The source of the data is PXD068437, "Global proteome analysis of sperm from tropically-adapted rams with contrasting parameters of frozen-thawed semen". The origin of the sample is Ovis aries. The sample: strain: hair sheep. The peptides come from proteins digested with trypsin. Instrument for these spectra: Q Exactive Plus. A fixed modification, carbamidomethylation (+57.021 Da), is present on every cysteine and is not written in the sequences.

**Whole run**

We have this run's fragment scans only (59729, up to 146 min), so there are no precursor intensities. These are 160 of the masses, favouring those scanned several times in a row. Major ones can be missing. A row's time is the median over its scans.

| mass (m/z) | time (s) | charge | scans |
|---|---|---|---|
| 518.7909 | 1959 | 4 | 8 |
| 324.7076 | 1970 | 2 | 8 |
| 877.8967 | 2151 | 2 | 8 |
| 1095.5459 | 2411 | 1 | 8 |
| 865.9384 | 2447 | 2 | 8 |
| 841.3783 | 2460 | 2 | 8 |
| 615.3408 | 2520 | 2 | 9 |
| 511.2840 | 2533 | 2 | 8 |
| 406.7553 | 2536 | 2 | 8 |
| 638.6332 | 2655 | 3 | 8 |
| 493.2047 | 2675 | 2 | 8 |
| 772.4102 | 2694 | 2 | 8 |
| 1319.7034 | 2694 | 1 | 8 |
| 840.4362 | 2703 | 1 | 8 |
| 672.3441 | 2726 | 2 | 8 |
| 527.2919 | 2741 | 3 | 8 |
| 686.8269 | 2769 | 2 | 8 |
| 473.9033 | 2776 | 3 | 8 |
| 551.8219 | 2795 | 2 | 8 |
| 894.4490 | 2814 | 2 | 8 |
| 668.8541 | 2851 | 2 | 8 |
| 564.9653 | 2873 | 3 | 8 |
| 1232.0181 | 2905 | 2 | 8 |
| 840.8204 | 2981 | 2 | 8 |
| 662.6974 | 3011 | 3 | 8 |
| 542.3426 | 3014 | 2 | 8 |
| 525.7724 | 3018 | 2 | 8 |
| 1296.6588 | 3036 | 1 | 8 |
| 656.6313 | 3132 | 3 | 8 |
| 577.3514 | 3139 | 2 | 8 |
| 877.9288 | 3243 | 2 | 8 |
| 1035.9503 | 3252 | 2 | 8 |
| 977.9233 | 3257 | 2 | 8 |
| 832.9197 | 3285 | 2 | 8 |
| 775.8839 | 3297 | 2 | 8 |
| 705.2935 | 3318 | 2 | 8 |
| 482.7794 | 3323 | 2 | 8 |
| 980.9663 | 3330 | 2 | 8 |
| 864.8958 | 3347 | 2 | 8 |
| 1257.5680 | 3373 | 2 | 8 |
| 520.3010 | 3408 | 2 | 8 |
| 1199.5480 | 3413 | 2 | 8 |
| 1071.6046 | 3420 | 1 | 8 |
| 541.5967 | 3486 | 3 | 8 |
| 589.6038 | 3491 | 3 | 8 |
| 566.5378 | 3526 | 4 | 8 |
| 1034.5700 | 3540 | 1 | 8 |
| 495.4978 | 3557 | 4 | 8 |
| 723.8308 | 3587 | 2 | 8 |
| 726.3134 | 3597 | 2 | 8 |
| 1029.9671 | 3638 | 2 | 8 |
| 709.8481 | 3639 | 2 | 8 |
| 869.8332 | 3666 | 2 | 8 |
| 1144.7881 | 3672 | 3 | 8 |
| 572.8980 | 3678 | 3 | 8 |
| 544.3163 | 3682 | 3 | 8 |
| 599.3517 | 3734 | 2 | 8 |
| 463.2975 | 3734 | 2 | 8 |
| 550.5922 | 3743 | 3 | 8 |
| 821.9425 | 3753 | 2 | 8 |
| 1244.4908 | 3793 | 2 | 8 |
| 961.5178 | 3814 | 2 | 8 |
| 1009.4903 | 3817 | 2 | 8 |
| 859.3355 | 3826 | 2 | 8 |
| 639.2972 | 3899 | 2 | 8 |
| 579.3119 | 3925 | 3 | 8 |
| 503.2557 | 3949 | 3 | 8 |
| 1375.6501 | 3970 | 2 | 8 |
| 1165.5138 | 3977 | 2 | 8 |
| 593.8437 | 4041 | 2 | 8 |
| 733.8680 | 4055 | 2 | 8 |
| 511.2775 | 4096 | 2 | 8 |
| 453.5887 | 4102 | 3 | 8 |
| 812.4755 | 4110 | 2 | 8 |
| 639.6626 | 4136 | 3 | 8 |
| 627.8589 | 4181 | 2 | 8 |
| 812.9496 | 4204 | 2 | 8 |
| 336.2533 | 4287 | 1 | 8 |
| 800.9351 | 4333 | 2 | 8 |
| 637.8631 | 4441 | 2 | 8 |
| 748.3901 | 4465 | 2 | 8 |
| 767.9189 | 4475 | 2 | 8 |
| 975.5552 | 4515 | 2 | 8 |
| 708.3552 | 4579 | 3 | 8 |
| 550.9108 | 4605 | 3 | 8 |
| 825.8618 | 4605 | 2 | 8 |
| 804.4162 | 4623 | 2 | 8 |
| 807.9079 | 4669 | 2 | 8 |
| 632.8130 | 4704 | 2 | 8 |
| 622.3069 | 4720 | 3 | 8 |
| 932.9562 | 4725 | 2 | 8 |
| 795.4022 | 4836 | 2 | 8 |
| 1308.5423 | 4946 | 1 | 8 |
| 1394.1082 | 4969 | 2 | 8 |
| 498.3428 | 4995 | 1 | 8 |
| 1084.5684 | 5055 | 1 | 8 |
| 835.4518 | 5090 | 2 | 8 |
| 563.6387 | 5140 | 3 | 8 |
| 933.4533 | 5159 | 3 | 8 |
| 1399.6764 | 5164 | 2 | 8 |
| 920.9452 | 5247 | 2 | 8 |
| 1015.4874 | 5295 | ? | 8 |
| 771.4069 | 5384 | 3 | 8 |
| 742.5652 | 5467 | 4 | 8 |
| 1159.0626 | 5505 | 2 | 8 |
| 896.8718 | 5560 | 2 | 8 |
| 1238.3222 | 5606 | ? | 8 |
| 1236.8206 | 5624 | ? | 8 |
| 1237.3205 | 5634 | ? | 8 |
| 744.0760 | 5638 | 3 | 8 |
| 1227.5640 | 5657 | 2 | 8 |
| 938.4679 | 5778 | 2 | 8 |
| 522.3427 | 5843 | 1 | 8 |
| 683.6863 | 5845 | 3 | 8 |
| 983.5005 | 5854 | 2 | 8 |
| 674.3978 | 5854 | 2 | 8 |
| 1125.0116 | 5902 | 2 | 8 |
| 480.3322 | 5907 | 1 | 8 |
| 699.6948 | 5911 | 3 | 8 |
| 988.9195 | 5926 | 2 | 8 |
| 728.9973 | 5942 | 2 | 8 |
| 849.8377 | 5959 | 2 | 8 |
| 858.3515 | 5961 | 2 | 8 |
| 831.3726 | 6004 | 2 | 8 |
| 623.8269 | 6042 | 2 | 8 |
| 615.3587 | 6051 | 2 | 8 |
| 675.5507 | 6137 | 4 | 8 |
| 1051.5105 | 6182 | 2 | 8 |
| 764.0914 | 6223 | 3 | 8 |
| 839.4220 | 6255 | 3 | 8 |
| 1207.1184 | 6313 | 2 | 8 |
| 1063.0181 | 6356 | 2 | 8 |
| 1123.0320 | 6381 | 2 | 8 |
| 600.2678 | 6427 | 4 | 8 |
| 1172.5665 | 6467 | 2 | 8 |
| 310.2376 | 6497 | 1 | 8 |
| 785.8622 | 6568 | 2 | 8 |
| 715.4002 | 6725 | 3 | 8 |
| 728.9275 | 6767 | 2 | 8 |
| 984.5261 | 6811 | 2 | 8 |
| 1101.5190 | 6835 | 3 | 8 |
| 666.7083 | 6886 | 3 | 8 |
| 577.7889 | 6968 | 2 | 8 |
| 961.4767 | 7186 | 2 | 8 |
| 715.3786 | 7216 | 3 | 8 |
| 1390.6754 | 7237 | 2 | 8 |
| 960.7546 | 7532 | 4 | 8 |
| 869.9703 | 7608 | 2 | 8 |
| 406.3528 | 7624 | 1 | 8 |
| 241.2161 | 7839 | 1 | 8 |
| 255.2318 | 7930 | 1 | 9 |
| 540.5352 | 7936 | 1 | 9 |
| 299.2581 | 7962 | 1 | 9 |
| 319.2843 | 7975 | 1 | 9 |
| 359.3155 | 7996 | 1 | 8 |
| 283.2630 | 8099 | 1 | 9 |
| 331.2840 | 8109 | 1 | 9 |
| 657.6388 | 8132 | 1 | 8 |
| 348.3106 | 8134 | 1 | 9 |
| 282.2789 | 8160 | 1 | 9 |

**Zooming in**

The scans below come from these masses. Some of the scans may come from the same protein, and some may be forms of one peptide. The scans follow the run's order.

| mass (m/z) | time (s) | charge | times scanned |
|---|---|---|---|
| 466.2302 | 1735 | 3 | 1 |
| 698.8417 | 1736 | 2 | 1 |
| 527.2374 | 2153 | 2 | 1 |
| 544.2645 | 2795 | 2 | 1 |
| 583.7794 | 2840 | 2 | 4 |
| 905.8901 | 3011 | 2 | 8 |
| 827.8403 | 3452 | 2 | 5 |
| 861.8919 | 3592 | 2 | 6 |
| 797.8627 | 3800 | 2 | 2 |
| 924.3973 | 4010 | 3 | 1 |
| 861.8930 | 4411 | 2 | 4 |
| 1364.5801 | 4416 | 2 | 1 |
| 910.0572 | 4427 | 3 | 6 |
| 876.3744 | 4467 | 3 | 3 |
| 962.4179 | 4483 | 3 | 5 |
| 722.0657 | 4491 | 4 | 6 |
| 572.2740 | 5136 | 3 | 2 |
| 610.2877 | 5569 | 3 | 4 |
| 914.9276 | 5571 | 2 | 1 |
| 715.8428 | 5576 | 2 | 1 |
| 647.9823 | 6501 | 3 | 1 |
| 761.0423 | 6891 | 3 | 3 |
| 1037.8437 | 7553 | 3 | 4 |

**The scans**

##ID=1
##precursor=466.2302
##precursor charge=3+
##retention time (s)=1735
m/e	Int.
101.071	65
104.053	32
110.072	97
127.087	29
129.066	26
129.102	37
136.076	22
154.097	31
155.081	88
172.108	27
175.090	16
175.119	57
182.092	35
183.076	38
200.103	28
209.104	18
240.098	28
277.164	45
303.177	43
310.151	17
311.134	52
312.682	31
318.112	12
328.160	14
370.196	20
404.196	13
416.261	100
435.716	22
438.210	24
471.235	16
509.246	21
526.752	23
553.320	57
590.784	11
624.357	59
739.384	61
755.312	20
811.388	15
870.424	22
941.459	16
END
Peak labels: y1 +R (175.119), y2 +Q (303.177), y3 +L (416.261), y4 +H (553.320), y4^2 (277.164), y5 +A (624.357), y5^2 (312.682), y6 +D (739.384), y6^2 (370.196), y7 +M (870.424), y7^2 (435.716), y8 +A (941.459), y8^2 (471.235), b2 +QA (200.103), b3 +Q (328.160), y9-17^2 (526.752), y10-17^2 (590.784), b2-18 (182.092), b2-17 (183.076), b3-18 (310.151), b3-17 (311.134), b4-18 (438.210), b5-18 (509.246), b7-18 (755.312), a1 (101.071), a2 (172.108), int. AH (209.104), int. AMD (318.112), M immonium (104.053), H immonium (110.072)
Peptide call: QAQQAMDAHLQR, almost certain
From: Uncharacterized protein (LOC101113728, A0AC11ESM5)

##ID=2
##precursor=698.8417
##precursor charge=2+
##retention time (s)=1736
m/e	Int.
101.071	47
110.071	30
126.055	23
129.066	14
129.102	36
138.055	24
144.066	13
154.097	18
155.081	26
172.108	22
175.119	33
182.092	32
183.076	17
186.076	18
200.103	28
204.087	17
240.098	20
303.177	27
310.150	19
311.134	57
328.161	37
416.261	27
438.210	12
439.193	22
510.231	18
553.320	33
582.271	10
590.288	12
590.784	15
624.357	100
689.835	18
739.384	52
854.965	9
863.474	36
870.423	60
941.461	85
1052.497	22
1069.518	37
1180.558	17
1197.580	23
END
Same neutral mass as scan 1, in a different charge state and at about the same time. The peaks in common include that scan's y1, y2, y3, y4, y5, y6, y7 and y8.
Peak labels: y1 +R (175.119), y2 +Q (303.177), y3 +L (416.261), y4 +H (553.320), y5 +A (624.357), y6 +D (739.384), y7 +M (870.423), y8 +A (941.461), y9 +Q (1069.518), y10 +Q (1197.580), b2 +QA (200.103), b3 +Q (328.161), y9-17 (1052.497), y10-17 (1180.558), y10-18^2 (590.288), y10-17^2 (590.784), b2-18 (182.092), b2-17 (183.076), b3-18 (310.150), b3-17 (311.134), b4-18 (438.210), b4-17 (439.193), b5-17 (510.231), a1 (101.071), a2 (172.108), p-18^2 (689.835), H immonium (110.071)
Peptide call: QAQQAMDAHLQR, almost certain
From: Uncharacterized protein (LOC101113728, A0AC11ESM5)

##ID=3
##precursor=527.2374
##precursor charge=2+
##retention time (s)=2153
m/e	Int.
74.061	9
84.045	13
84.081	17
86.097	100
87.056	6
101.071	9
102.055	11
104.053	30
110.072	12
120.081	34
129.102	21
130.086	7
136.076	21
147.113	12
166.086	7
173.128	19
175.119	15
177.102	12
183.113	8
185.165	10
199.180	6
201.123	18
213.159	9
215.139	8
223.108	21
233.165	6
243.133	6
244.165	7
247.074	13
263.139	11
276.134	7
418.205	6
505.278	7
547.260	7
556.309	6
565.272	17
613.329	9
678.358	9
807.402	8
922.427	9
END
Peak labels: y1 +R (175.119), y3 +QD (418.205), y4 +F (565.272), y5 +L (678.358), y6 +E (807.402), y7 +D (922.427), b2 +MD (247.074), y4-18 (547.260), int. EL-28 (215.139), int. EL (243.133), int. FQ (276.134), E-18 immonium (84.045), L/I immonium (86.097), Q immonium (101.071), E immonium (102.055), M immonium (104.053), F immonium (120.081)
Peptide call: MDELFQDR, almost certain
From: Uncharacterized protein (LOC101113728, A0AC11ESM5)

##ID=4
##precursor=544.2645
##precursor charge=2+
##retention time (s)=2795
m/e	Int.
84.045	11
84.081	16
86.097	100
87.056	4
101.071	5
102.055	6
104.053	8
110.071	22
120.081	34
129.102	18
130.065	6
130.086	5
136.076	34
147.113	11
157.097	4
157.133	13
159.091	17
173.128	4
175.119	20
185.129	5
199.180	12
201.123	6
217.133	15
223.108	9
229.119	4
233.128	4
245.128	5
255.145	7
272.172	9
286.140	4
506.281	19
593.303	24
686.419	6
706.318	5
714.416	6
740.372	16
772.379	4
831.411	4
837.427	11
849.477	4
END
Peak labels: y1 +R (175.119), y2 +P (272.172), y5 +SSF (593.303), y6 +F (740.372), y7 +P (837.427), y2-17 (255.145), y4-17^2 (245.128), a2 (223.108), F immonium (120.081), Y immonium (136.076)
Peptide call: YSPFSSFPR, almost certain
From: Uncharacterized protein (LOC101113728, A0AC11ESM5)

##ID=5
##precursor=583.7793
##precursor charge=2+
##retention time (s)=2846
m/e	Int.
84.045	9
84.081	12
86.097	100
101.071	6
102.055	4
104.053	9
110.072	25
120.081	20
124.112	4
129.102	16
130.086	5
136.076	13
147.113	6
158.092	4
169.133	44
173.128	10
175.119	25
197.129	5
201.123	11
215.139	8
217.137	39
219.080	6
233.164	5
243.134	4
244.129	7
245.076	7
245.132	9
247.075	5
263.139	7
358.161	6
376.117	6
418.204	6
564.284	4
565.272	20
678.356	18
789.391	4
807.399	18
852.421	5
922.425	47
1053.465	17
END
Compared with scan 3, this peptide measures about 113.08 Da heavier. Recurring here: that scan's y1, y3, y4, y5, y6 and y7.
Peak labels: y1 +R (175.119), y3 +QD (418.204), y4 +F (565.272), y5 +L (678.356), y6 +E (807.399), y7 +D (922.425), y8 +M (1053.465), b2 +IM (245.132), y1-17 (158.092), y6-18 (789.391), a2 (217.137), int. EL-28 (215.139), int. MD-28 (219.080), int. EL (243.134), int. DE (245.076), int. MD (247.075), int. DEL (358.161), int. MDE (376.117), E-18 immonium (84.045), L/I immonium (86.097), Q immonium (101.071), E immonium (102.055), M immonium (104.053), F immonium (120.081)
Peptide call: IMDELFQDR, almost certain
From: Uncharacterized protein (LOC101113728, A0AC11ESM5)

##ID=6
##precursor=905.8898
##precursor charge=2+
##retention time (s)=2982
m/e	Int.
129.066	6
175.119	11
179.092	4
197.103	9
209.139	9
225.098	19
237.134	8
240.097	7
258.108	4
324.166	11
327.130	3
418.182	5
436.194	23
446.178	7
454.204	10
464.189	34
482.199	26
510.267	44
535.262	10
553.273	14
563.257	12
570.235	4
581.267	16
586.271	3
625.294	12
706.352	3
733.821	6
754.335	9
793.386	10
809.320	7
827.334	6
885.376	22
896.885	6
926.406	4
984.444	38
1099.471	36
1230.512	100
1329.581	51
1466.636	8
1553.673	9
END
Peak labels: y1 +R (175.119), y4 +SFT (510.267), y5 +D (625.294), y6 +E (754.335), y7 +M (885.376), y8 +V (984.444), y9 +D (1099.471), y10 +M (1230.512), y11 +V (1329.581), y12 +H (1466.636), y12^2 (733.821), y13 +S (1553.673), b2 +EQ (258.108), b4 +SH (482.199), b5 +V (581.267), b7 +MD (827.334), b8 +V (926.406), b2-18 (240.097), b3-18 (327.130), b4-18 (464.189), b5-18 (563.257), b7-18 (809.320), a4 (454.204), a5 (553.273), p-18^2 (896.885), int. SH-28 (197.103), int. HV-28 (209.139), int. SH (225.098), int. HV (237.134), int. SHV (324.166)
Peptide call: EQSHVMDVMEDSFTR, almost certain
From: Uncharacterized protein (LOC101113728, A0AC11ESM5)

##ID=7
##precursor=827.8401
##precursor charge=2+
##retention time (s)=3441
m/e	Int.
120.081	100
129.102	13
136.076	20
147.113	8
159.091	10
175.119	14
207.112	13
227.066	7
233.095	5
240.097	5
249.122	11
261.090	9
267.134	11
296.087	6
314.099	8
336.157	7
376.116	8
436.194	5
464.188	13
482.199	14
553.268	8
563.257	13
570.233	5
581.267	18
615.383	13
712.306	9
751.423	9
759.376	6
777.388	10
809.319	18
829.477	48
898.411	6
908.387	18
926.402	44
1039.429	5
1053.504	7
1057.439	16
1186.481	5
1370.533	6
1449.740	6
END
Relative to scan 6, this peptide measures about 156.10 Da lighter. The peaks in common include scan 6's b4, b5 and b8.
Peak labels: y2 +FT (267.134), b4 (482.199), b5 +V (581.267), b6 +M (712.306), b8 +DV (926.402), b9 +M (1057.439), b10 +E (1186.481), y2-18 (249.122), y3-18 (336.157), b2-18 (240.097), b4-18 (464.188), b5-18 (563.257), b7-18 (809.319), b8-18 (908.387), b9-18 (1039.429), b12-18 (1370.533), a5 (553.268), a8 (898.411), int. ME-28 (233.095), int. ME (261.090), int. MED (376.116), F immonium (120.081)
Peptide call: EQSHVMDVMEDSFT, almost certain
From: Uncharacterized protein (LOC101113728, A0AC11ESM5)

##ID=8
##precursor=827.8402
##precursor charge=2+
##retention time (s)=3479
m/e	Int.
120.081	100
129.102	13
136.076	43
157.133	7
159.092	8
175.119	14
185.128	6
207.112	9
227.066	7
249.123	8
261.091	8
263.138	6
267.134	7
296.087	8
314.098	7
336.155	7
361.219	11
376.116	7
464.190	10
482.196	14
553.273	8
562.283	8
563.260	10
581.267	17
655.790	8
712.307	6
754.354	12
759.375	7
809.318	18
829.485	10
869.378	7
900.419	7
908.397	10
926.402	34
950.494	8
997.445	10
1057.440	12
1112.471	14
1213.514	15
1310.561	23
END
The same precursor as scan 7. Shared peaks include that scan's b4, b5, b6, b8, b9 and y2.
Peak labels: y2 +FT (267.134), b4 (482.196), b5 +V (581.267), b6 +M (712.307), b8 +DV (926.402), b9 +M (1057.440), y2-18 (249.123), y3-18 (336.155), b4-18 (464.190), b5-18 (563.260), b7-18 (809.318), b8-18 (908.397), a5 (553.273), int. ME (261.091), int. MED (376.116), F immonium (120.081)
Peptide call: EQSHVMDVMEDSFT, almost certain
From: Uncharacterized protein (LOC101113728, A0AC11ESM5)

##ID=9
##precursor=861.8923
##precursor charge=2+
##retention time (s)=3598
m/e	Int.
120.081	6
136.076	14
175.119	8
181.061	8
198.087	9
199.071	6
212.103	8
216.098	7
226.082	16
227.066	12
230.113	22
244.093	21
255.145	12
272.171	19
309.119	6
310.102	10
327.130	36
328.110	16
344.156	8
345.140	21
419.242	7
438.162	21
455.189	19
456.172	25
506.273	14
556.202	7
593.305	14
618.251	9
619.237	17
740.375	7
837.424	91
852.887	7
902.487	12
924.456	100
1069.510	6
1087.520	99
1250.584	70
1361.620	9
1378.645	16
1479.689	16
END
Relative to scan 4, this peptide measures about 635.26 Da heavier. Recurring here: scan 4's y1, y2, y5, y6 and y7.
Peak labels: y1 +R (175.119), y2 +P (272.171), y3 +F (419.242), y4 +S (506.273), y5 +S (593.305), y6 +F (740.375), y7 +P (837.424), y8 +S (924.456), y9 +Y (1087.520), y10 +Y (1250.584), y11 +Q (1378.645), y12 +T (1479.689), b2 +QD (244.093), b3 +T (345.140), y2-17 (255.145), y9-18 (1069.510), y11-17 (1361.620), b2-18 (226.082), b2-17 (227.066), b3-18 (327.130), b3-17 (328.110), b4-18 (455.189), b4-17 (456.172), b5-18 (618.251), b5-17 (619.237), a2 (216.098), p-18^2 (852.887), int. TQ-18 (212.103), int. TQ (230.113), F immonium (120.081), Y immonium (136.076)
Peptide call: QDTQYYSPFSSFPR, almost certain
From: Uncharacterized protein (LOC101113728, A0AC11ESM5)

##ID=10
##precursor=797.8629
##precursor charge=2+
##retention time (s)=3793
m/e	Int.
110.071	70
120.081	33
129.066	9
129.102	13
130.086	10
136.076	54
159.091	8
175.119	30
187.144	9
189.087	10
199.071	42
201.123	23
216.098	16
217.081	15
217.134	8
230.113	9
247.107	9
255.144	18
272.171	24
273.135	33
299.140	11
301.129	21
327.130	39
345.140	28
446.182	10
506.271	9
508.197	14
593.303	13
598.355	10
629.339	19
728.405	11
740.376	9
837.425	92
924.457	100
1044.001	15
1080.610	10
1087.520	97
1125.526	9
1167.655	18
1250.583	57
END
Compared with scan 9, the neutral mass is about 128.06 Da lighter. The peaks in common include that scan's y2, y4, y5, y6, y7, y8, y9 and y10. Shifted by that mass: scan 9's b3 to 217.081 (b2 here).
Peak labels: y1 +R (175.119), y2 +P (272.171), y4 +SF (506.271), y5 +S (593.303), y6 +F (740.376), y7 +P (837.425), y8 +S (924.457), y9 +Y (1087.520), y10 +Y (1250.583), b2 +DT (217.081), b3 +Q (345.140), y2-17 (255.144), b2-18 (199.071), b3-18 (327.130), a2 (189.087), int. TQ (230.113), F immonium (120.081), Y immonium (136.076)
Peptide call: DTQYYSPFSSFPR, almost certain
From: Uncharacterized protein (LOC101113728, A0AC11ESM5)

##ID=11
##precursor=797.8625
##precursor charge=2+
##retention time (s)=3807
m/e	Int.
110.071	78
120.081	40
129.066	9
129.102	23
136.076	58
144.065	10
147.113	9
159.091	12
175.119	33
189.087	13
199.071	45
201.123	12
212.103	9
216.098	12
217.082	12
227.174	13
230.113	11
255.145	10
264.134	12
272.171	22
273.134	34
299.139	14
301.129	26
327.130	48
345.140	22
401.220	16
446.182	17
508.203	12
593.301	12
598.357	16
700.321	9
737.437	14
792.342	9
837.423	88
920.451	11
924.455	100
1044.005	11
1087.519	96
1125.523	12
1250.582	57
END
Same precursor as scan 10 and at about the same time. Shared peaks include scan 10's b3, y1, y2, y5, y7, y8, y9 and y10.
Peak labels: y1 +R (175.119), y2 +P (272.171), y5 +SSF (593.301), y7 +PF (837.423), y8 +S (924.455), y9 +Y (1087.519), y10 +Y (1250.582), b2 +DT (217.082), b3 +Q (345.140), b4 +Y (508.203), y2-17 (255.145), b2-18 (199.071), b3-18 (327.130), a2 (189.087), int. TQ-18 (212.103), int. TQ (230.113), F immonium (120.081), Y immonium (136.076)
Peptide call: DTQYYSPFSSFPR, almost certain
From: Uncharacterized protein (LOC101113728, A0AC11ESM5)

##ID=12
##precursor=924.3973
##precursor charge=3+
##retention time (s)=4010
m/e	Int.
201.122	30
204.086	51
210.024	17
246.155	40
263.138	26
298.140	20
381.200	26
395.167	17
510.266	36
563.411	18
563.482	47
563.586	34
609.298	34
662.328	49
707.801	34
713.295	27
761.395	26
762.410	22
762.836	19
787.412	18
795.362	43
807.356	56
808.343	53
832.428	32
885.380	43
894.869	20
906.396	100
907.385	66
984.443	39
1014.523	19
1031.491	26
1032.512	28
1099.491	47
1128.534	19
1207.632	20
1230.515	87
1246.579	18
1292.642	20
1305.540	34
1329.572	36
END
Against scan 6, this peptide measures about 960.41 Da heavier. Shared peaks include scan 6's y4, y7, y8, y9, y10 and y11.
Peak labels: y4 (510.266), y7 +MED (885.380), y8 +V (984.443), y9 +D (1099.491), y10 +M (1230.515), y11 +V (1329.572), b11 (1305.540), b3-18 (298.140), b12-17^2 (713.295), b13-17^2 (762.836)
Peptide call: DSLMENDREQSHVMDVMEDSFTR, highly likely
From: Uncharacterized protein (LOC101113728, A0AC11ESM5)

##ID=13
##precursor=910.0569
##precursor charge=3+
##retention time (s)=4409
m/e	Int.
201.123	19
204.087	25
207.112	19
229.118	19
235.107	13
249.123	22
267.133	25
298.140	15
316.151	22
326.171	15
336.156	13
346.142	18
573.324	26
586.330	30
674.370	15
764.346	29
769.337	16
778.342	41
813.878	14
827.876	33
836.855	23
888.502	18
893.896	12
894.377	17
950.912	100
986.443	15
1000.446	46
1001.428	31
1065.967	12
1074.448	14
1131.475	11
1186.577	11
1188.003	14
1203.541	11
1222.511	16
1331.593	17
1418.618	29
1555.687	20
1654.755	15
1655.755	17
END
Against scan 8, this peptide measures about 1073.48 Da heavier. Recurring here: scan 8's y2. Shifted by that mass: scan 8's b4 to 1555.687 (b13 here), b5 to 1654.755 (b14 here).
Peak labels: y2 +FT (267.133), b2 +ID (229.118), b3 +S (316.151), b10 (1203.541), b11 +Q (1331.593), b12 +S (1418.618), b13 +H (1555.687), b13^2 (778.342), b14 +V (1654.755), b14^2 (827.876), b16^2 +MD (950.912), b17^2 +V (1000.446), b18^2 +M (1065.967), b20^2 +ED (1188.003), y2-18 (249.123), y3-18 (336.156), b3-18 (298.140), b13-18^2 (769.337), b21-18^2 (1222.511), a2 (201.123), int. SF-28 (207.112), int. SF (235.107), int. VMD (346.142), b14 13C (1655.755)
Peptide call: IDSLMENDREQSHVMDVMEDSFT, almost certain
From: Uncharacterized protein (LOC101113728, A0AC11ESM5)

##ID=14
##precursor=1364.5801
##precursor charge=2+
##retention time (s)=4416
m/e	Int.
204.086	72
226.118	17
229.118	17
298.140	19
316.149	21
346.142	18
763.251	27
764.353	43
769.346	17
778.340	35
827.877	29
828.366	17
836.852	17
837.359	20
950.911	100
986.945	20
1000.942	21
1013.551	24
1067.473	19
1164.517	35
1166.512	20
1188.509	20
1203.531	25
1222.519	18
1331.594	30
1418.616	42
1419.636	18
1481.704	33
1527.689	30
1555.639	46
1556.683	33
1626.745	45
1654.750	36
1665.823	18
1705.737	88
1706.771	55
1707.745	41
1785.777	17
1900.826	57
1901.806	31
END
The same neutral mass as scan 13, in a different charge state and at about the same time. Shared peaks include scan 13's b3, b10, b11, b12, b13^2, b14, b14^2 and b16^2.
Peak labels: b2 +ID (229.118), b3 +S (316.149), b10 (1203.531), b11 +Q (1331.594), b12 +S (1418.616), b13^2 +H (778.340), b14 +V (1654.750), b14^2 (827.877), b15 +M (1785.777), b16 +D (1900.826), b16^2 (950.911), b3-18 (298.140), b13-18^2 (769.346), b21-18^2 (1222.519), a14 (1626.745), int. VMD (346.142)
Peptide call: IDSLMENDREQSHVMDVMEDSFT, highly likely
From: Uncharacterized protein (LOC101113728, A0AC11ESM5)

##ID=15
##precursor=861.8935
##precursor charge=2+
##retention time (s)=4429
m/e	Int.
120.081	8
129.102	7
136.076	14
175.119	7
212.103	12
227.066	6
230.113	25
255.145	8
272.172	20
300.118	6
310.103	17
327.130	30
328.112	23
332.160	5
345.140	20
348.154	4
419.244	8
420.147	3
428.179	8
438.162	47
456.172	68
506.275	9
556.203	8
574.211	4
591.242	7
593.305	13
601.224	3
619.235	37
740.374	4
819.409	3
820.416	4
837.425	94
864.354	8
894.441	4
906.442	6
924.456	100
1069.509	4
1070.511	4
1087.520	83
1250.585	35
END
The same precursor as scan 9, but 14 min later. Shared peaks include that scan's y3, y4, y5, y6, y7, y8, y9 and y10.
Peak labels: y1 +R (175.119), y2 +P (272.172), y3 +F (419.244), y4 +S (506.275), y5 +S (593.305), y6 +F (740.374), y7 +P (837.425), y8 +S (924.456), y9 +Y (1087.520), y10 +Y (1250.585), b3 +QDT (345.140), y2-17 (255.145), y7-18 (819.409), y8-18 (906.442), y9-18 (1069.509), b2-17 (227.066), b3-18 (327.130), b3-17 (328.112), b4-17 (456.172), b5-17 (619.235), int. TQ-18 (212.103), int. TQ (230.113), int. SPF (332.160), int. YSP (348.154), F immonium (120.081), Y immonium (136.076), y7-18 13C (820.416), y9-18 13C (1070.511)
Peptide call: QDTQYYSPFSSFPR, almost certain
From: Uncharacterized protein (LOC101113728, A0AC11ESM5)

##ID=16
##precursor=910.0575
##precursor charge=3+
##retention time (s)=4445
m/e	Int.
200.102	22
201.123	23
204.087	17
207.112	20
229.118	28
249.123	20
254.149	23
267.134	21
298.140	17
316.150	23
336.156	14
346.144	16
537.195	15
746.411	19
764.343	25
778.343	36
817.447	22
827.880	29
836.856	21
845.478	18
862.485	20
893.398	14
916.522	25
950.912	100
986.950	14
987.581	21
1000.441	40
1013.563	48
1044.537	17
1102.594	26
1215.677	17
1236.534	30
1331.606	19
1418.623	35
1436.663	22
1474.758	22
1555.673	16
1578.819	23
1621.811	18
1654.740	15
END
Same precursor as scan 13. The peaks in common include scan 13's b12, b13, b13^2, b14, b14^2, b16^2, b17^2 and y2.
Peak labels: y2 +FT (267.134), b2 +ID (229.118), b3 +S (316.150), b12 (1418.623), b13 +H (1555.673), b13^2 (778.343), b14 +V (1654.740), b14^2 (827.880), b15^2 +M (893.398), b16^2 +D (950.912), b17^2 +V (1000.441), y2-18 (249.123), y3-18 (336.156), b3-18 (298.140), a2 (201.123), int. VMD (346.144)
Peptide call: IDSLMENDREQSHVMDVMEDSFT, highly likely
From: Uncharacterized protein (LOC101113728, A0AC11ESM5)

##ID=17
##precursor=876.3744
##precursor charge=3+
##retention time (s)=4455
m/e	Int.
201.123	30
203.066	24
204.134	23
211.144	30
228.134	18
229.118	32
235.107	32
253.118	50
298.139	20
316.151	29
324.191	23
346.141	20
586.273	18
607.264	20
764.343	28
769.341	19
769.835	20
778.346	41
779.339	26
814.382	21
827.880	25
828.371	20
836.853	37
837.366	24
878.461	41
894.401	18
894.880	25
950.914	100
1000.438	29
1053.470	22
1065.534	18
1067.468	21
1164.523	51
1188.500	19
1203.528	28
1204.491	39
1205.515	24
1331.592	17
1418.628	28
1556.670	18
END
Compared with scan 14, this peptide measures about 101.04 Da lighter. Recurring here: that scan's b2, b3, b10, b11, b12, b13^2, b14^2 and b16^2.
Peak labels: y2 +SF (253.118), b2 +ID (229.118), b3 +S (316.151), b10 (1203.528), b11 +Q (1331.592), b12 +S (1418.628), b13^2 +H (778.346), b14^2 +V (827.880), b16^2 +MD (950.914), b17^2 +V (1000.438), y2-18 (235.107), b3-18 (298.139), b13-18^2 (769.341), b13-17^2 (769.835), a2 (201.123), int. DS (203.066), int. VMD (346.141)
Peptide call: IDSLMENDREQSHVMDVMEDSF, highly likely
From: Uncharacterized protein (LOC101113728, A0AC11ESM5)

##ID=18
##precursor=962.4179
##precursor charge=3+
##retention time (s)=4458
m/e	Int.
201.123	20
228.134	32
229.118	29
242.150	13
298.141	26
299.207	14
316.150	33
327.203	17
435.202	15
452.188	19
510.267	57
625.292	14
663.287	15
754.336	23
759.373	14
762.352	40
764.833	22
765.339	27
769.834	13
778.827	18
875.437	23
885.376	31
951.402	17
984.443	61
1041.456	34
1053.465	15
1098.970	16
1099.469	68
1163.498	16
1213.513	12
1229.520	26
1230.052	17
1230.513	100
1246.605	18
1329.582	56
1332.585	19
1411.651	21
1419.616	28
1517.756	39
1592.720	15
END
Against scan 12, this peptide measures about 114.06 Da heavier. Recurring here: scan 12's y4, y7, y8, y9, y10 and y11. Shifted by that mass: that scan's b11 to 1419.616 (b12 here).
Peak labels: y4 (510.267), y5 +D (625.292), y6 +E (754.336), y7 +M (885.376), y8 +V (984.443), y9 +D (1099.469), y10 +M (1230.513), y11 +V (1329.582), y17^2 (1041.456), y18^2 +N[+0.9840] (1098.970), y19^2 +E (1163.498), b2 +ID (229.118), b3 +S (316.150), b11 (1332.585), b12 +S (1419.616), b16^2 (951.402), b3-18 (298.141), b13-18^2 (769.834), a2 (201.123)
Peptide call: IDSLMEN[+0.9840]DREQSHVMDVMEDSFTR, highly likely
From: Uncharacterized protein (LOC101113728, A0AC11ESM5)

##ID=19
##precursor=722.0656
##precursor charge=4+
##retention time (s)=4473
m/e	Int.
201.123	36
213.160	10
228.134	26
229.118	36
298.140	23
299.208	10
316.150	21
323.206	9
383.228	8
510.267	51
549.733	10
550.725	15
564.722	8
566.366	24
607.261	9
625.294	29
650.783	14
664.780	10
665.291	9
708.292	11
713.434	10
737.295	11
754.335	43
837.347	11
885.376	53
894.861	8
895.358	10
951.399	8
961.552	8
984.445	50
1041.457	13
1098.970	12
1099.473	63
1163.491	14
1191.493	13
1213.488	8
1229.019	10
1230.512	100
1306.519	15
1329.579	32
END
Same neutral mass as scan 18, in a different charge state and at about the same time. Recurring here: scan 18's y7, y8, y9, y10, y11, y17^2, y18^2 and y19^2.
Peak labels: y4 (510.267), y5 +D (625.294), y6 +E (754.335), y7 +M (885.376), y8 +V (984.445), y9 +D (1099.473), y10 +M (1230.512), y11 +V (1329.579), y11^2 (665.291), y17^2 (1041.457), y18^2 +N[+0.9840] (1098.970), y19^2 +E (1163.491), y20^2 +M (1229.019), b2 +ID (229.118), b3 +S (316.150), b16^2 (951.399), y10-17 (1213.488), b3-18 (298.140), a2 (201.123)
Peptide call: IDSLMEN[+0.9840]DREQSHVMDVMEDSFTR, highly likely
From: Uncharacterized protein (LOC101113728, A0AC11ESM5)

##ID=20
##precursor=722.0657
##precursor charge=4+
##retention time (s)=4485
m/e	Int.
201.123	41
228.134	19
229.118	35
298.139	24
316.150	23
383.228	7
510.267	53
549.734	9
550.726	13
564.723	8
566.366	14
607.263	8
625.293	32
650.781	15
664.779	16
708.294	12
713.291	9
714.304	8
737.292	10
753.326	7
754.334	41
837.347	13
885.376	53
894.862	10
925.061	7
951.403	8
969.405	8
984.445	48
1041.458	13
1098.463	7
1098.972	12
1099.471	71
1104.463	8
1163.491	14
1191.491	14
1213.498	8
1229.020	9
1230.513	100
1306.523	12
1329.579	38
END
Same precursor as scan 19 and at about the same time. Recurring here: that scan's y8, y9, y10, y11, y17^2, y18^2, y19^2 and y20^2.
Peak labels: y4 (510.267), y5 +D (625.293), y6 +E (754.334), y7 +M (885.376), y8 +V (984.445), y9 +D (1099.471), y10 +M (1230.513), y11 +V (1329.579), y17^2 (1041.458), y18^2 +N[+0.9840] (1098.972), y19^2 +E (1163.491), y20^2 +M (1229.020), b2 +ID (229.118), b3 +S (316.150), b16^2 (951.403), b3-18 (298.139), a2 (201.123)
Peptide call: IDSLMEN[+0.9840]DREQSHVMDVMEDSFTR, highly likely
From: Uncharacterized protein (LOC101113728, A0AC11ESM5)

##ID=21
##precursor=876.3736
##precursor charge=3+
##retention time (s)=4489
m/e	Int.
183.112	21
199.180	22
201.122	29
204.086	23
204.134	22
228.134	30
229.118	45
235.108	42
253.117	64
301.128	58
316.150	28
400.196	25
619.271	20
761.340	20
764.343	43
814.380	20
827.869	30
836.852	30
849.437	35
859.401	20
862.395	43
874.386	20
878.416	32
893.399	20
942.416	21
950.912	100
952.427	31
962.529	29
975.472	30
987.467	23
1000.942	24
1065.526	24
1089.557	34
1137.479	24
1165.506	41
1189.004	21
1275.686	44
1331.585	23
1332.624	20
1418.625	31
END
The same precursor as scan 17. Shared peaks include scan 17's b2, b3, b11, b12, b14^2, b16^2 and y2.
Peak labels: y2 +SF (253.117), b2 +ID (229.118), b3 +S (316.150), b11 (1331.585), b12 +S (1418.625), b14^2 +HV (827.869), b15^2 +M (893.399), b16^2 +D (950.912), y2-18 (235.108), a2 (201.122)
Peptide call: IDSLMENDREQSHVMDVMEDSF, highly likely
From: Uncharacterized protein (LOC101113728, A0AC11ESM5)

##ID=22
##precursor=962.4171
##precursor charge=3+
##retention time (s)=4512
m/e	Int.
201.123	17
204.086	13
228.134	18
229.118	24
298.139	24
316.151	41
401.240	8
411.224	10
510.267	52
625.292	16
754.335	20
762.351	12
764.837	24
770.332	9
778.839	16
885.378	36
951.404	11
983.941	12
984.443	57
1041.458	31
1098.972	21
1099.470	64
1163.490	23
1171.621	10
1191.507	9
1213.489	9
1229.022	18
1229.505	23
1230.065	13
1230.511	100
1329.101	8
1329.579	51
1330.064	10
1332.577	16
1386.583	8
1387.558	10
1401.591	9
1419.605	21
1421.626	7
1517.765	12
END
Same precursor as scan 18. Recurring here: scan 18's y7, y8, y9, y10, y11, y17^2, y18^2 and y19^2.
Peak labels: y4 (510.267), y5 +D (625.292), y6 +E (754.335), y7 +M (885.378), y8 +V (984.443), y9 +D (1099.470), y10 +M (1230.511), y11 +V (1329.579), y16^2 (983.941), y17^2 +D (1041.458), y18^2 +N[+0.9840] (1098.972), y19^2 +E (1163.490), y20^2 +M (1229.022), y23^2 +DSL (1386.583), b2 +ID (229.118), b3 +S (316.151), b11 (1332.577), b12 +S (1419.605), b13^2 +H (778.839), b16^2 +VMD (951.404), y10-17 (1213.489), b3-18 (298.139), b4-18 (411.224), b12-18 (1401.591), b13-17^2 (770.332), a2 (201.123)
Peptide call: IDSLMEN[+0.9840]DREQSHVMDVMEDSFTR, almost certain
From: Uncharacterized protein (LOC101113728, A0AC11ESM5)

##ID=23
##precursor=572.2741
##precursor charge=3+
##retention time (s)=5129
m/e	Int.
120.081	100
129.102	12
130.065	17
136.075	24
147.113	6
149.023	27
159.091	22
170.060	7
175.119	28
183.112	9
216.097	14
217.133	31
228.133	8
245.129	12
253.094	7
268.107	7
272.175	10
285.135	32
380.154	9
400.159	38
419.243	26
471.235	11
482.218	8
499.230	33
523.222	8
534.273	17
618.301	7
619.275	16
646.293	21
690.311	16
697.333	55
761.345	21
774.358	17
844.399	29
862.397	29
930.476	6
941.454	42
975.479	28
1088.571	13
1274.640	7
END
Peak labels: y1 +R (175.119), y3 +MI (419.243), y4 +D (534.273), y5 +Y (697.333), y6 +F (844.399), y7 +P (941.454), y7^2 (471.235), b2 +FH (285.135), b3 +D (400.159), b4 +V (499.230), b5 +F (646.293), b6 +Q (774.358), a5 (618.301), int. PF-28 (217.133), int. PF (245.129), int. HD (253.094), int. PFYD (523.222), F immonium (120.081), Y immonium (136.075)
Peptide call: FHDVFQPFYDMIR, almost certain
From: Uncharacterized protein (LOC101113728, A0AC11ESM5)

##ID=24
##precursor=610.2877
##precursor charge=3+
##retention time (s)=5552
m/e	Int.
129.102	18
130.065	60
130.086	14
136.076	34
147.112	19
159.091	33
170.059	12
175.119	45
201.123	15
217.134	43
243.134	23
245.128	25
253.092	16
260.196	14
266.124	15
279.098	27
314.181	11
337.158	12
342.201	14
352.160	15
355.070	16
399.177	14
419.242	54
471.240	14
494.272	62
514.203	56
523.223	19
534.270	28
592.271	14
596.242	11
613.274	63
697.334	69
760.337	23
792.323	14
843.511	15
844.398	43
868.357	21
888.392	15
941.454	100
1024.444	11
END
Against scan 23, this peptide measures about 114.04 Da heavier. Shared peaks include that scan's y1, y3, y4, y5, y6 and y7. Moved by the same mass: scan 23's b2 to 399.177 (b3 here), b3 to 514.203 (b4 here), b4 to 613.274 (b5 here), b5 to 760.337 (b6 here), b6 to 888.392 (b7 here).
Peak labels: y1 +R (175.119), y3 +MI (419.242), y4 +D (534.270), y5 +Y (697.334), y6 +F (844.398), y7 +P (941.454), b3 +NFH (399.177), b4 +D (514.203), b5 +V (613.274), b6 +F (760.337), b7 +Q (888.392), b5-17 (596.242), int. PF-28 (217.134), int. PF (245.128), int. HD (253.092), int. YD (279.098), int. HDV (352.160), int. YDMI (523.223), Y immonium (136.076)
Peptide call: NFHDVFQPFYDMIR, almost certain
From: Uncharacterized protein (LOC101113728, A0AC11ESM5)

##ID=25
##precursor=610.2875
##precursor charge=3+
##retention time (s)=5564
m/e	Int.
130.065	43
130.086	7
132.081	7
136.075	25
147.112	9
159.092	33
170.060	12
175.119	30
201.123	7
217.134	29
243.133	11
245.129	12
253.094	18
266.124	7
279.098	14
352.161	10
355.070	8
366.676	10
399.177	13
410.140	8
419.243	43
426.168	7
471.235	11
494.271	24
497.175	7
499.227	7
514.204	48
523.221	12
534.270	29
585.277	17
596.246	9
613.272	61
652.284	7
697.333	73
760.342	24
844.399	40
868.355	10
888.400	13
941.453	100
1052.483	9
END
Same precursor as scan 24 and at about the same time. Recurring here: scan 24's b6, b7, y1, y3, y4, y5, y6 and y7.
Peak labels: y1 +R (175.119), y3 +MI (419.243), y4 +D (534.270), y5 +Y (697.333), y6 +F (844.399), y7 +P (941.453), y7^2 (471.235), b3 +NFH (399.177), b4 +D (514.204), b5 +V (613.272), b6 +F (760.342), b7 +Q (888.400), y8-17 (1052.483), b4-17 (497.175), b5-17 (596.246), a5 (585.277), int. PF-28 (217.134), int. PF (245.129), int. HD (253.094), int. YD (279.098), int. HDV (352.161), int. YDM (410.140), int. FYD (426.168), int. FHDV (499.227), int. PFYD (523.221), Y immonium (136.075)
Peptide call: NFHDVFQPFYDMIR, almost certain
From: Uncharacterized protein (LOC101113728, A0AC11ESM5)

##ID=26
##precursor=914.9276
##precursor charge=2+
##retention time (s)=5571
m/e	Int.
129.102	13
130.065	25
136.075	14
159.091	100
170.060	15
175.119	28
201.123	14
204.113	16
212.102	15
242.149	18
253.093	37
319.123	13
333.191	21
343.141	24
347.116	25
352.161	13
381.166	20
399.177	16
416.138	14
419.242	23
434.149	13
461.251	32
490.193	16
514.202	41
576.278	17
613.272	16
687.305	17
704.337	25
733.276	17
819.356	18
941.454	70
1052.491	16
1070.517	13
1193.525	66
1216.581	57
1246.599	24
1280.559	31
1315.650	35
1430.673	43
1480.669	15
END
Same neutral mass as scan 25, at another charge and at about the same time. Recurring here: that scan's b3, b4, b5, y1, y3 and y7.
Peak labels: y1 +R (175.119), y3 +MI (419.242), y7 (941.454), y9 +FQ (1216.581), y10 +V (1315.650), y11 +D (1430.673), b3 +NFH (399.177), b4 +D (514.202), b5 +V (613.272), y8-17 (1052.491), b3-18 (381.166), b13-17^2 (819.356), int. HDV (352.161), Y immonium (136.075)
Peptide call: NFHDVFQPFYDMIR, highly likely
From: Uncharacterized protein (LOC101113728, A0AC11ESM5)

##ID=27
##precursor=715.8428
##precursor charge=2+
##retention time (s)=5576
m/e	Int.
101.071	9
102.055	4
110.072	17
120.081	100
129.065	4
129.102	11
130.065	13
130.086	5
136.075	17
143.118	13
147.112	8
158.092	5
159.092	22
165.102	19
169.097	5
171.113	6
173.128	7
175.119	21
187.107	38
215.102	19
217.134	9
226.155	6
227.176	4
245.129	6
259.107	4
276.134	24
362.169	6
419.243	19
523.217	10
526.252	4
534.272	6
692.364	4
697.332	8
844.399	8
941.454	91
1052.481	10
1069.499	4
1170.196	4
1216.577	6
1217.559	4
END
Compared with scan 23, the neutral mass is about 284.13 Da lighter. Recurring here: scan 23's y1, y3, y4, y5, y6 and y7. Shifted by that mass: scan 23's b4 to 215.102 (b2 here), b5 to 362.169 (b3 here).
Peak labels: y1 +R (175.119), y3 +MI (419.243), y4 +D (534.272), y5 +Y (697.332), y6 +F (844.399), y7 +P (941.454), y9 +FQ (1216.577), b2 +DV (215.102), b3 +F (362.169), y1-17 (158.092), y8-17 (1052.481), y8-18^2 (526.252), a2 (187.107), int. PF-28 (217.134), int. PF (245.129), int. FQ (276.134), int. PFYD (523.217), Q immonium (101.071), F immonium (120.081), Y immonium (136.075)
Peptide call: DVFQPFYDMIR, almost certain
From: Uncharacterized protein (LOC101113728, A0AC11ESM5)

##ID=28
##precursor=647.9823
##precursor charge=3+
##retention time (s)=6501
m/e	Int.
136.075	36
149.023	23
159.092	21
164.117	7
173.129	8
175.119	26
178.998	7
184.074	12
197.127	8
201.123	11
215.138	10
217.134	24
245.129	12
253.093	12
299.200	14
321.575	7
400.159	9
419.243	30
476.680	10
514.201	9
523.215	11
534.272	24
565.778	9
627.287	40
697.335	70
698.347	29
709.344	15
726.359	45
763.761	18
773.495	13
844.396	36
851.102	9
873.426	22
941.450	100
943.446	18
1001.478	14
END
Relative to scan 24, this peptide measures about 113.08 Da heavier. Recurring here: that scan's y1, y3, y4, y5, y6 and y7. Moved by the same mass: that scan's b4 to 627.287 (b5 here), b5 to 726.359 (b6 here), b6 to 873.426 (b7 here), b7 to 1001.478 (b8 here).
Peak labels: y1 +R (175.119), y3 +MI (419.243), y4 +D (534.272), y5 +Y (697.335), y6 +F (844.396), y7 +P (941.450), b5 (627.287), b6 +V (726.359), b7 +F (873.426), b8 +Q (1001.478), b6-17 (709.344), int. PF-28 (217.134), int. PF (245.129), int. HD (253.093), int. FHD (400.159), int. NFHD (514.201), int. PFYD (523.215), Y immonium (136.075)
Peptide call: LNFHDVFQPFYDMIR, almost certain
From: Uncharacterized protein (LOC101113728, A0AC11ESM5)

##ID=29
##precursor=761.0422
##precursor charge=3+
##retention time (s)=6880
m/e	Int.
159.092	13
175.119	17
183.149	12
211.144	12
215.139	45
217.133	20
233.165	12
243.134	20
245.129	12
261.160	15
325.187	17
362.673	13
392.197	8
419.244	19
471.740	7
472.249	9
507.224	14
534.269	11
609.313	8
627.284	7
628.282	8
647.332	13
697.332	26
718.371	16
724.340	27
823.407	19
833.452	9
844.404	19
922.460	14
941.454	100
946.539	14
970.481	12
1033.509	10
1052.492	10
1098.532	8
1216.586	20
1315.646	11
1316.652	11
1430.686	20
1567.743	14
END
Compared with scan 28, this peptide measures about 339.18 Da heavier. Recurring here: scan 28's y1, y3, y4, y5, y6 and y7.
Peak labels: y1 +R (175.119), y3 +MI (419.244), y4 +D (534.269), y5 +Y (697.332), y6 +F (844.404), y7 +P (941.454), y9 +FQ (1216.586), y10 +V (1315.646), y11 +D (1430.686), y12 +H (1567.743), b2 +LE (243.134), y8-17 (1052.492), a2 (215.139), int. PL-28 (183.149), int. PL (211.144), int. PF-28 (217.133), int. PF (245.129), int. PLN (325.187), int. PLNFH (609.313), int. PLNFHD (724.340), y10 13C (1316.652)
Peptide call: LEPLNFHDVFQPFYDMIR, almost certain
From: Uncharacterized protein (LOC101113728, A0AC11ESM5)

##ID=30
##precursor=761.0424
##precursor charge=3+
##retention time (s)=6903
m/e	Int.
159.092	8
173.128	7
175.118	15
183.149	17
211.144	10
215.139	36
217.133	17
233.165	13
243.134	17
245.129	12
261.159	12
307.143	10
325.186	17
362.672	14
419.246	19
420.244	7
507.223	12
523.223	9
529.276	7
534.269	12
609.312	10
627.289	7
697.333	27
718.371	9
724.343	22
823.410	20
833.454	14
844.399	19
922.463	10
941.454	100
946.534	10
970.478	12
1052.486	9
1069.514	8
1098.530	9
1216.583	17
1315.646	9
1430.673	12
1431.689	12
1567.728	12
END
Same precursor as scan 29 and at about the same time. Recurring here: scan 29's y4, y5, y6, y7, y9, y10, y11 and y12.
Peak labels: y1 +R (175.118), y3 +MI (419.246), y4 +D (534.269), y5 +Y (697.333), y6 +F (844.399), y7 +P (941.454), y8 +Q (1069.514), y9 +F (1216.583), y10 +V (1315.646), y11 +D (1430.673), y12 +H (1567.728), b2 +LE (243.134), y8-17 (1052.486), a2 (215.139), int. PL-28 (183.149), int. PL (211.144), int. PF-28 (217.133), int. PF (245.129), int. PLN (325.186), int. YDMI (523.223), int. PLNFH (609.312), int. PLNFHD (724.343)
Peptide call: LEPLNFHDVFQPFYDMIR, almost certain
From: Uncharacterized protein (LOC101113728, A0AC11ESM5)

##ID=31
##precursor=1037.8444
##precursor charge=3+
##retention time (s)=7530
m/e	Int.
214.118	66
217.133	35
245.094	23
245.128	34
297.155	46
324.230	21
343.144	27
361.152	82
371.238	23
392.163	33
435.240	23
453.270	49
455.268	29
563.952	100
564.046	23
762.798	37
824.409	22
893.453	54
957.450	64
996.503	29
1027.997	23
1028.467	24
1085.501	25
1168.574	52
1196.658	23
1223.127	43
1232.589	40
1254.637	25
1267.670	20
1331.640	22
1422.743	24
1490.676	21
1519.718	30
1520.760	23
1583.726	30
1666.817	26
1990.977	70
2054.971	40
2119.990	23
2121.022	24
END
Peak labels: y3 +M[+15.9949]IR (435.240), y7 (957.450), y8 +Q (1085.501), y9 +F (1232.589), y10 +V (1331.640), y12 +HD (1583.726), y16 (2054.971), y16^2 (1027.997), b2 +NV (214.118), b3 +M[+15.9949] (361.152), b11 (1267.670), y3-64 (371.238), y7-64 (893.453), y9-64 (1168.574), y12-64 (1519.718), y16-64 (1990.977), b3-64 (297.155), b3-18 (343.144), b14-18^2 (824.409), int. PLL (324.230), int. M[+15.9949]PF (392.163), int. PLLE (453.270)
Peptide call: NVM[+15.9949]PFPLLEPLNFHDVFQPFYDM[+15.9949]IR, highly likely
From: Uncharacterized protein (LOC101113728, A0AC11ESM5)

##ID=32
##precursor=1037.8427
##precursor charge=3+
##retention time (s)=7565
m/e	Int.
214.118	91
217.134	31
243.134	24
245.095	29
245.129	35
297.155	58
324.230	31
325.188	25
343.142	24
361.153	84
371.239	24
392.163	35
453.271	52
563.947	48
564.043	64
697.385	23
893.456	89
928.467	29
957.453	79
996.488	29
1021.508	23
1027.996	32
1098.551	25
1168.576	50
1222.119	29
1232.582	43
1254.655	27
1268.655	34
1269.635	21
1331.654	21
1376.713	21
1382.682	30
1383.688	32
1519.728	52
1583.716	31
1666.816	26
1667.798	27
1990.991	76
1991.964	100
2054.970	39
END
The same precursor as scan 31. The peaks in common include scan 31's b2, b3, y7, y9, y10, y12, y16 and y16^2.
Peak labels: y7 (957.453), y9 +FQ (1232.582), y10 +V (1331.654), y12 +HD (1583.716), y16 (2054.970), y16^2 (1027.996), b2 +NV (214.118), b3 +M[+15.9949] (361.153), y3-64 (371.239), y7-64 (893.456), y8-64 (1021.508), y9-64 (1168.576), y11-64 (1382.682), y12-64 (1519.728), y16-64 (1990.991), b3-64 (297.155), b3-18 (343.142), int. PLL (324.230), int. PLN (325.188), int. M[+15.9949]PF (392.163), int. PLLE (453.271), y11-64 13C (1383.688)
Peptide call: NVM[+15.9949]PFPLLEPLNFHDVFQPFYDM[+15.9949]IR, highly likely
From: Uncharacterized protein (LOC101113728, A0AC11ESM5)

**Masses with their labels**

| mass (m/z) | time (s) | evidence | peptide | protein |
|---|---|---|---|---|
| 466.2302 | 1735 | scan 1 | QAQQAMDAHLQR | Uncharacterized protein (A0AC11ESM5) |
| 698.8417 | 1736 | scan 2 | QAQQAMDAHLQR | Uncharacterized protein (A0AC11ESM5) |
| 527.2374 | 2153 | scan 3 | MDELFQDR | Uncharacterized protein (A0AC11ESM5) |
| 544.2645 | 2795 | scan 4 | YSPFSSFPR | Uncharacterized protein (A0AC11ESM5) |
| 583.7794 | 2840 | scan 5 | IMDELFQDR | Uncharacterized protein (A0AC11ESM5) |
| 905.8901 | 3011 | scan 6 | EQSHVMDVMEDSFTR | Uncharacterized protein (A0AC11ESM5) |
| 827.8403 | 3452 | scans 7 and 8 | EQSHVMDVMEDSFT | Uncharacterized protein (A0AC11ESM5) |
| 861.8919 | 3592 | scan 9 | QDTQYYSPFSSFPR | Uncharacterized protein (A0AC11ESM5) |
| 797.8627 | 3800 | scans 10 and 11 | DTQYYSPFSSFPR | Uncharacterized protein (A0AC11ESM5) |
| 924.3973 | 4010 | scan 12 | DSLMENDREQSHVMDVMEDSFTR | Uncharacterized protein (A0AC11ESM5) |
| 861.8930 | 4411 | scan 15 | QDTQYYSPFSSFPR | Uncharacterized protein (A0AC11ESM5) |
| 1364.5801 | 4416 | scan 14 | IDSLMENDREQSHVMDVMEDSFT | Uncharacterized protein (A0AC11ESM5) |
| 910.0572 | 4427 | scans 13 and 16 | IDSLMENDREQSHVMDVMEDSFT | Uncharacterized protein (A0AC11ESM5) |
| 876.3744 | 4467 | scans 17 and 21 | IDSLMENDREQSHVMDVMEDSF | Uncharacterized protein (A0AC11ESM5) |
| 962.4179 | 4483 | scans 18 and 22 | IDSLMEN[+0.9840]DREQSHVMDVMEDSFTR | Uncharacterized protein (A0AC11ESM5) |
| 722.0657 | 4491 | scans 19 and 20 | IDSLMEN[+0.9840]DREQSHVMDVMEDSFTR | Uncharacterized protein (A0AC11ESM5) |
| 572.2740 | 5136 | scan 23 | FHDVFQPFYDMIR | Uncharacterized protein (A0AC11ESM5) |
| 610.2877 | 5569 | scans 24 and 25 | NFHDVFQPFYDMIR | Uncharacterized protein (A0AC11ESM5) |
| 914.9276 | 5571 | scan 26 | NFHDVFQPFYDMIR | Uncharacterized protein (A0AC11ESM5) |
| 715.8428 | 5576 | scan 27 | DVFQPFYDMIR | Uncharacterized protein (A0AC11ESM5) |
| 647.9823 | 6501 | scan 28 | LNFHDVFQPFYDMIR | Uncharacterized protein (A0AC11ESM5) |
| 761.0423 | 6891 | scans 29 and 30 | LEPLNFHDVFQPFYDMIR | Uncharacterized protein (A0AC11ESM5) |
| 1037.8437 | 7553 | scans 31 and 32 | NVM[+15.9949]PFPLLEPLNFHDVFQPFYDM[+15.9949]IR | Uncharacterized protein (A0AC11ESM5) |

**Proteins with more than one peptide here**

- Scans 1, 2, 3, 4, 5, 6, 7, 8, 9, 10, 11, 12, 13, 14, 15, 16, 17, 18, 19, 20, 21, 22, 23, 24, 25, 26, 27, 28, 29, 30, 31 and 32: 18 peptides of Uncharacterized protein (LOC101113728, A0AC11ESM5). These scans cover residues 284-307, 311-319, 326-339 and 353-389 of its 570 residues.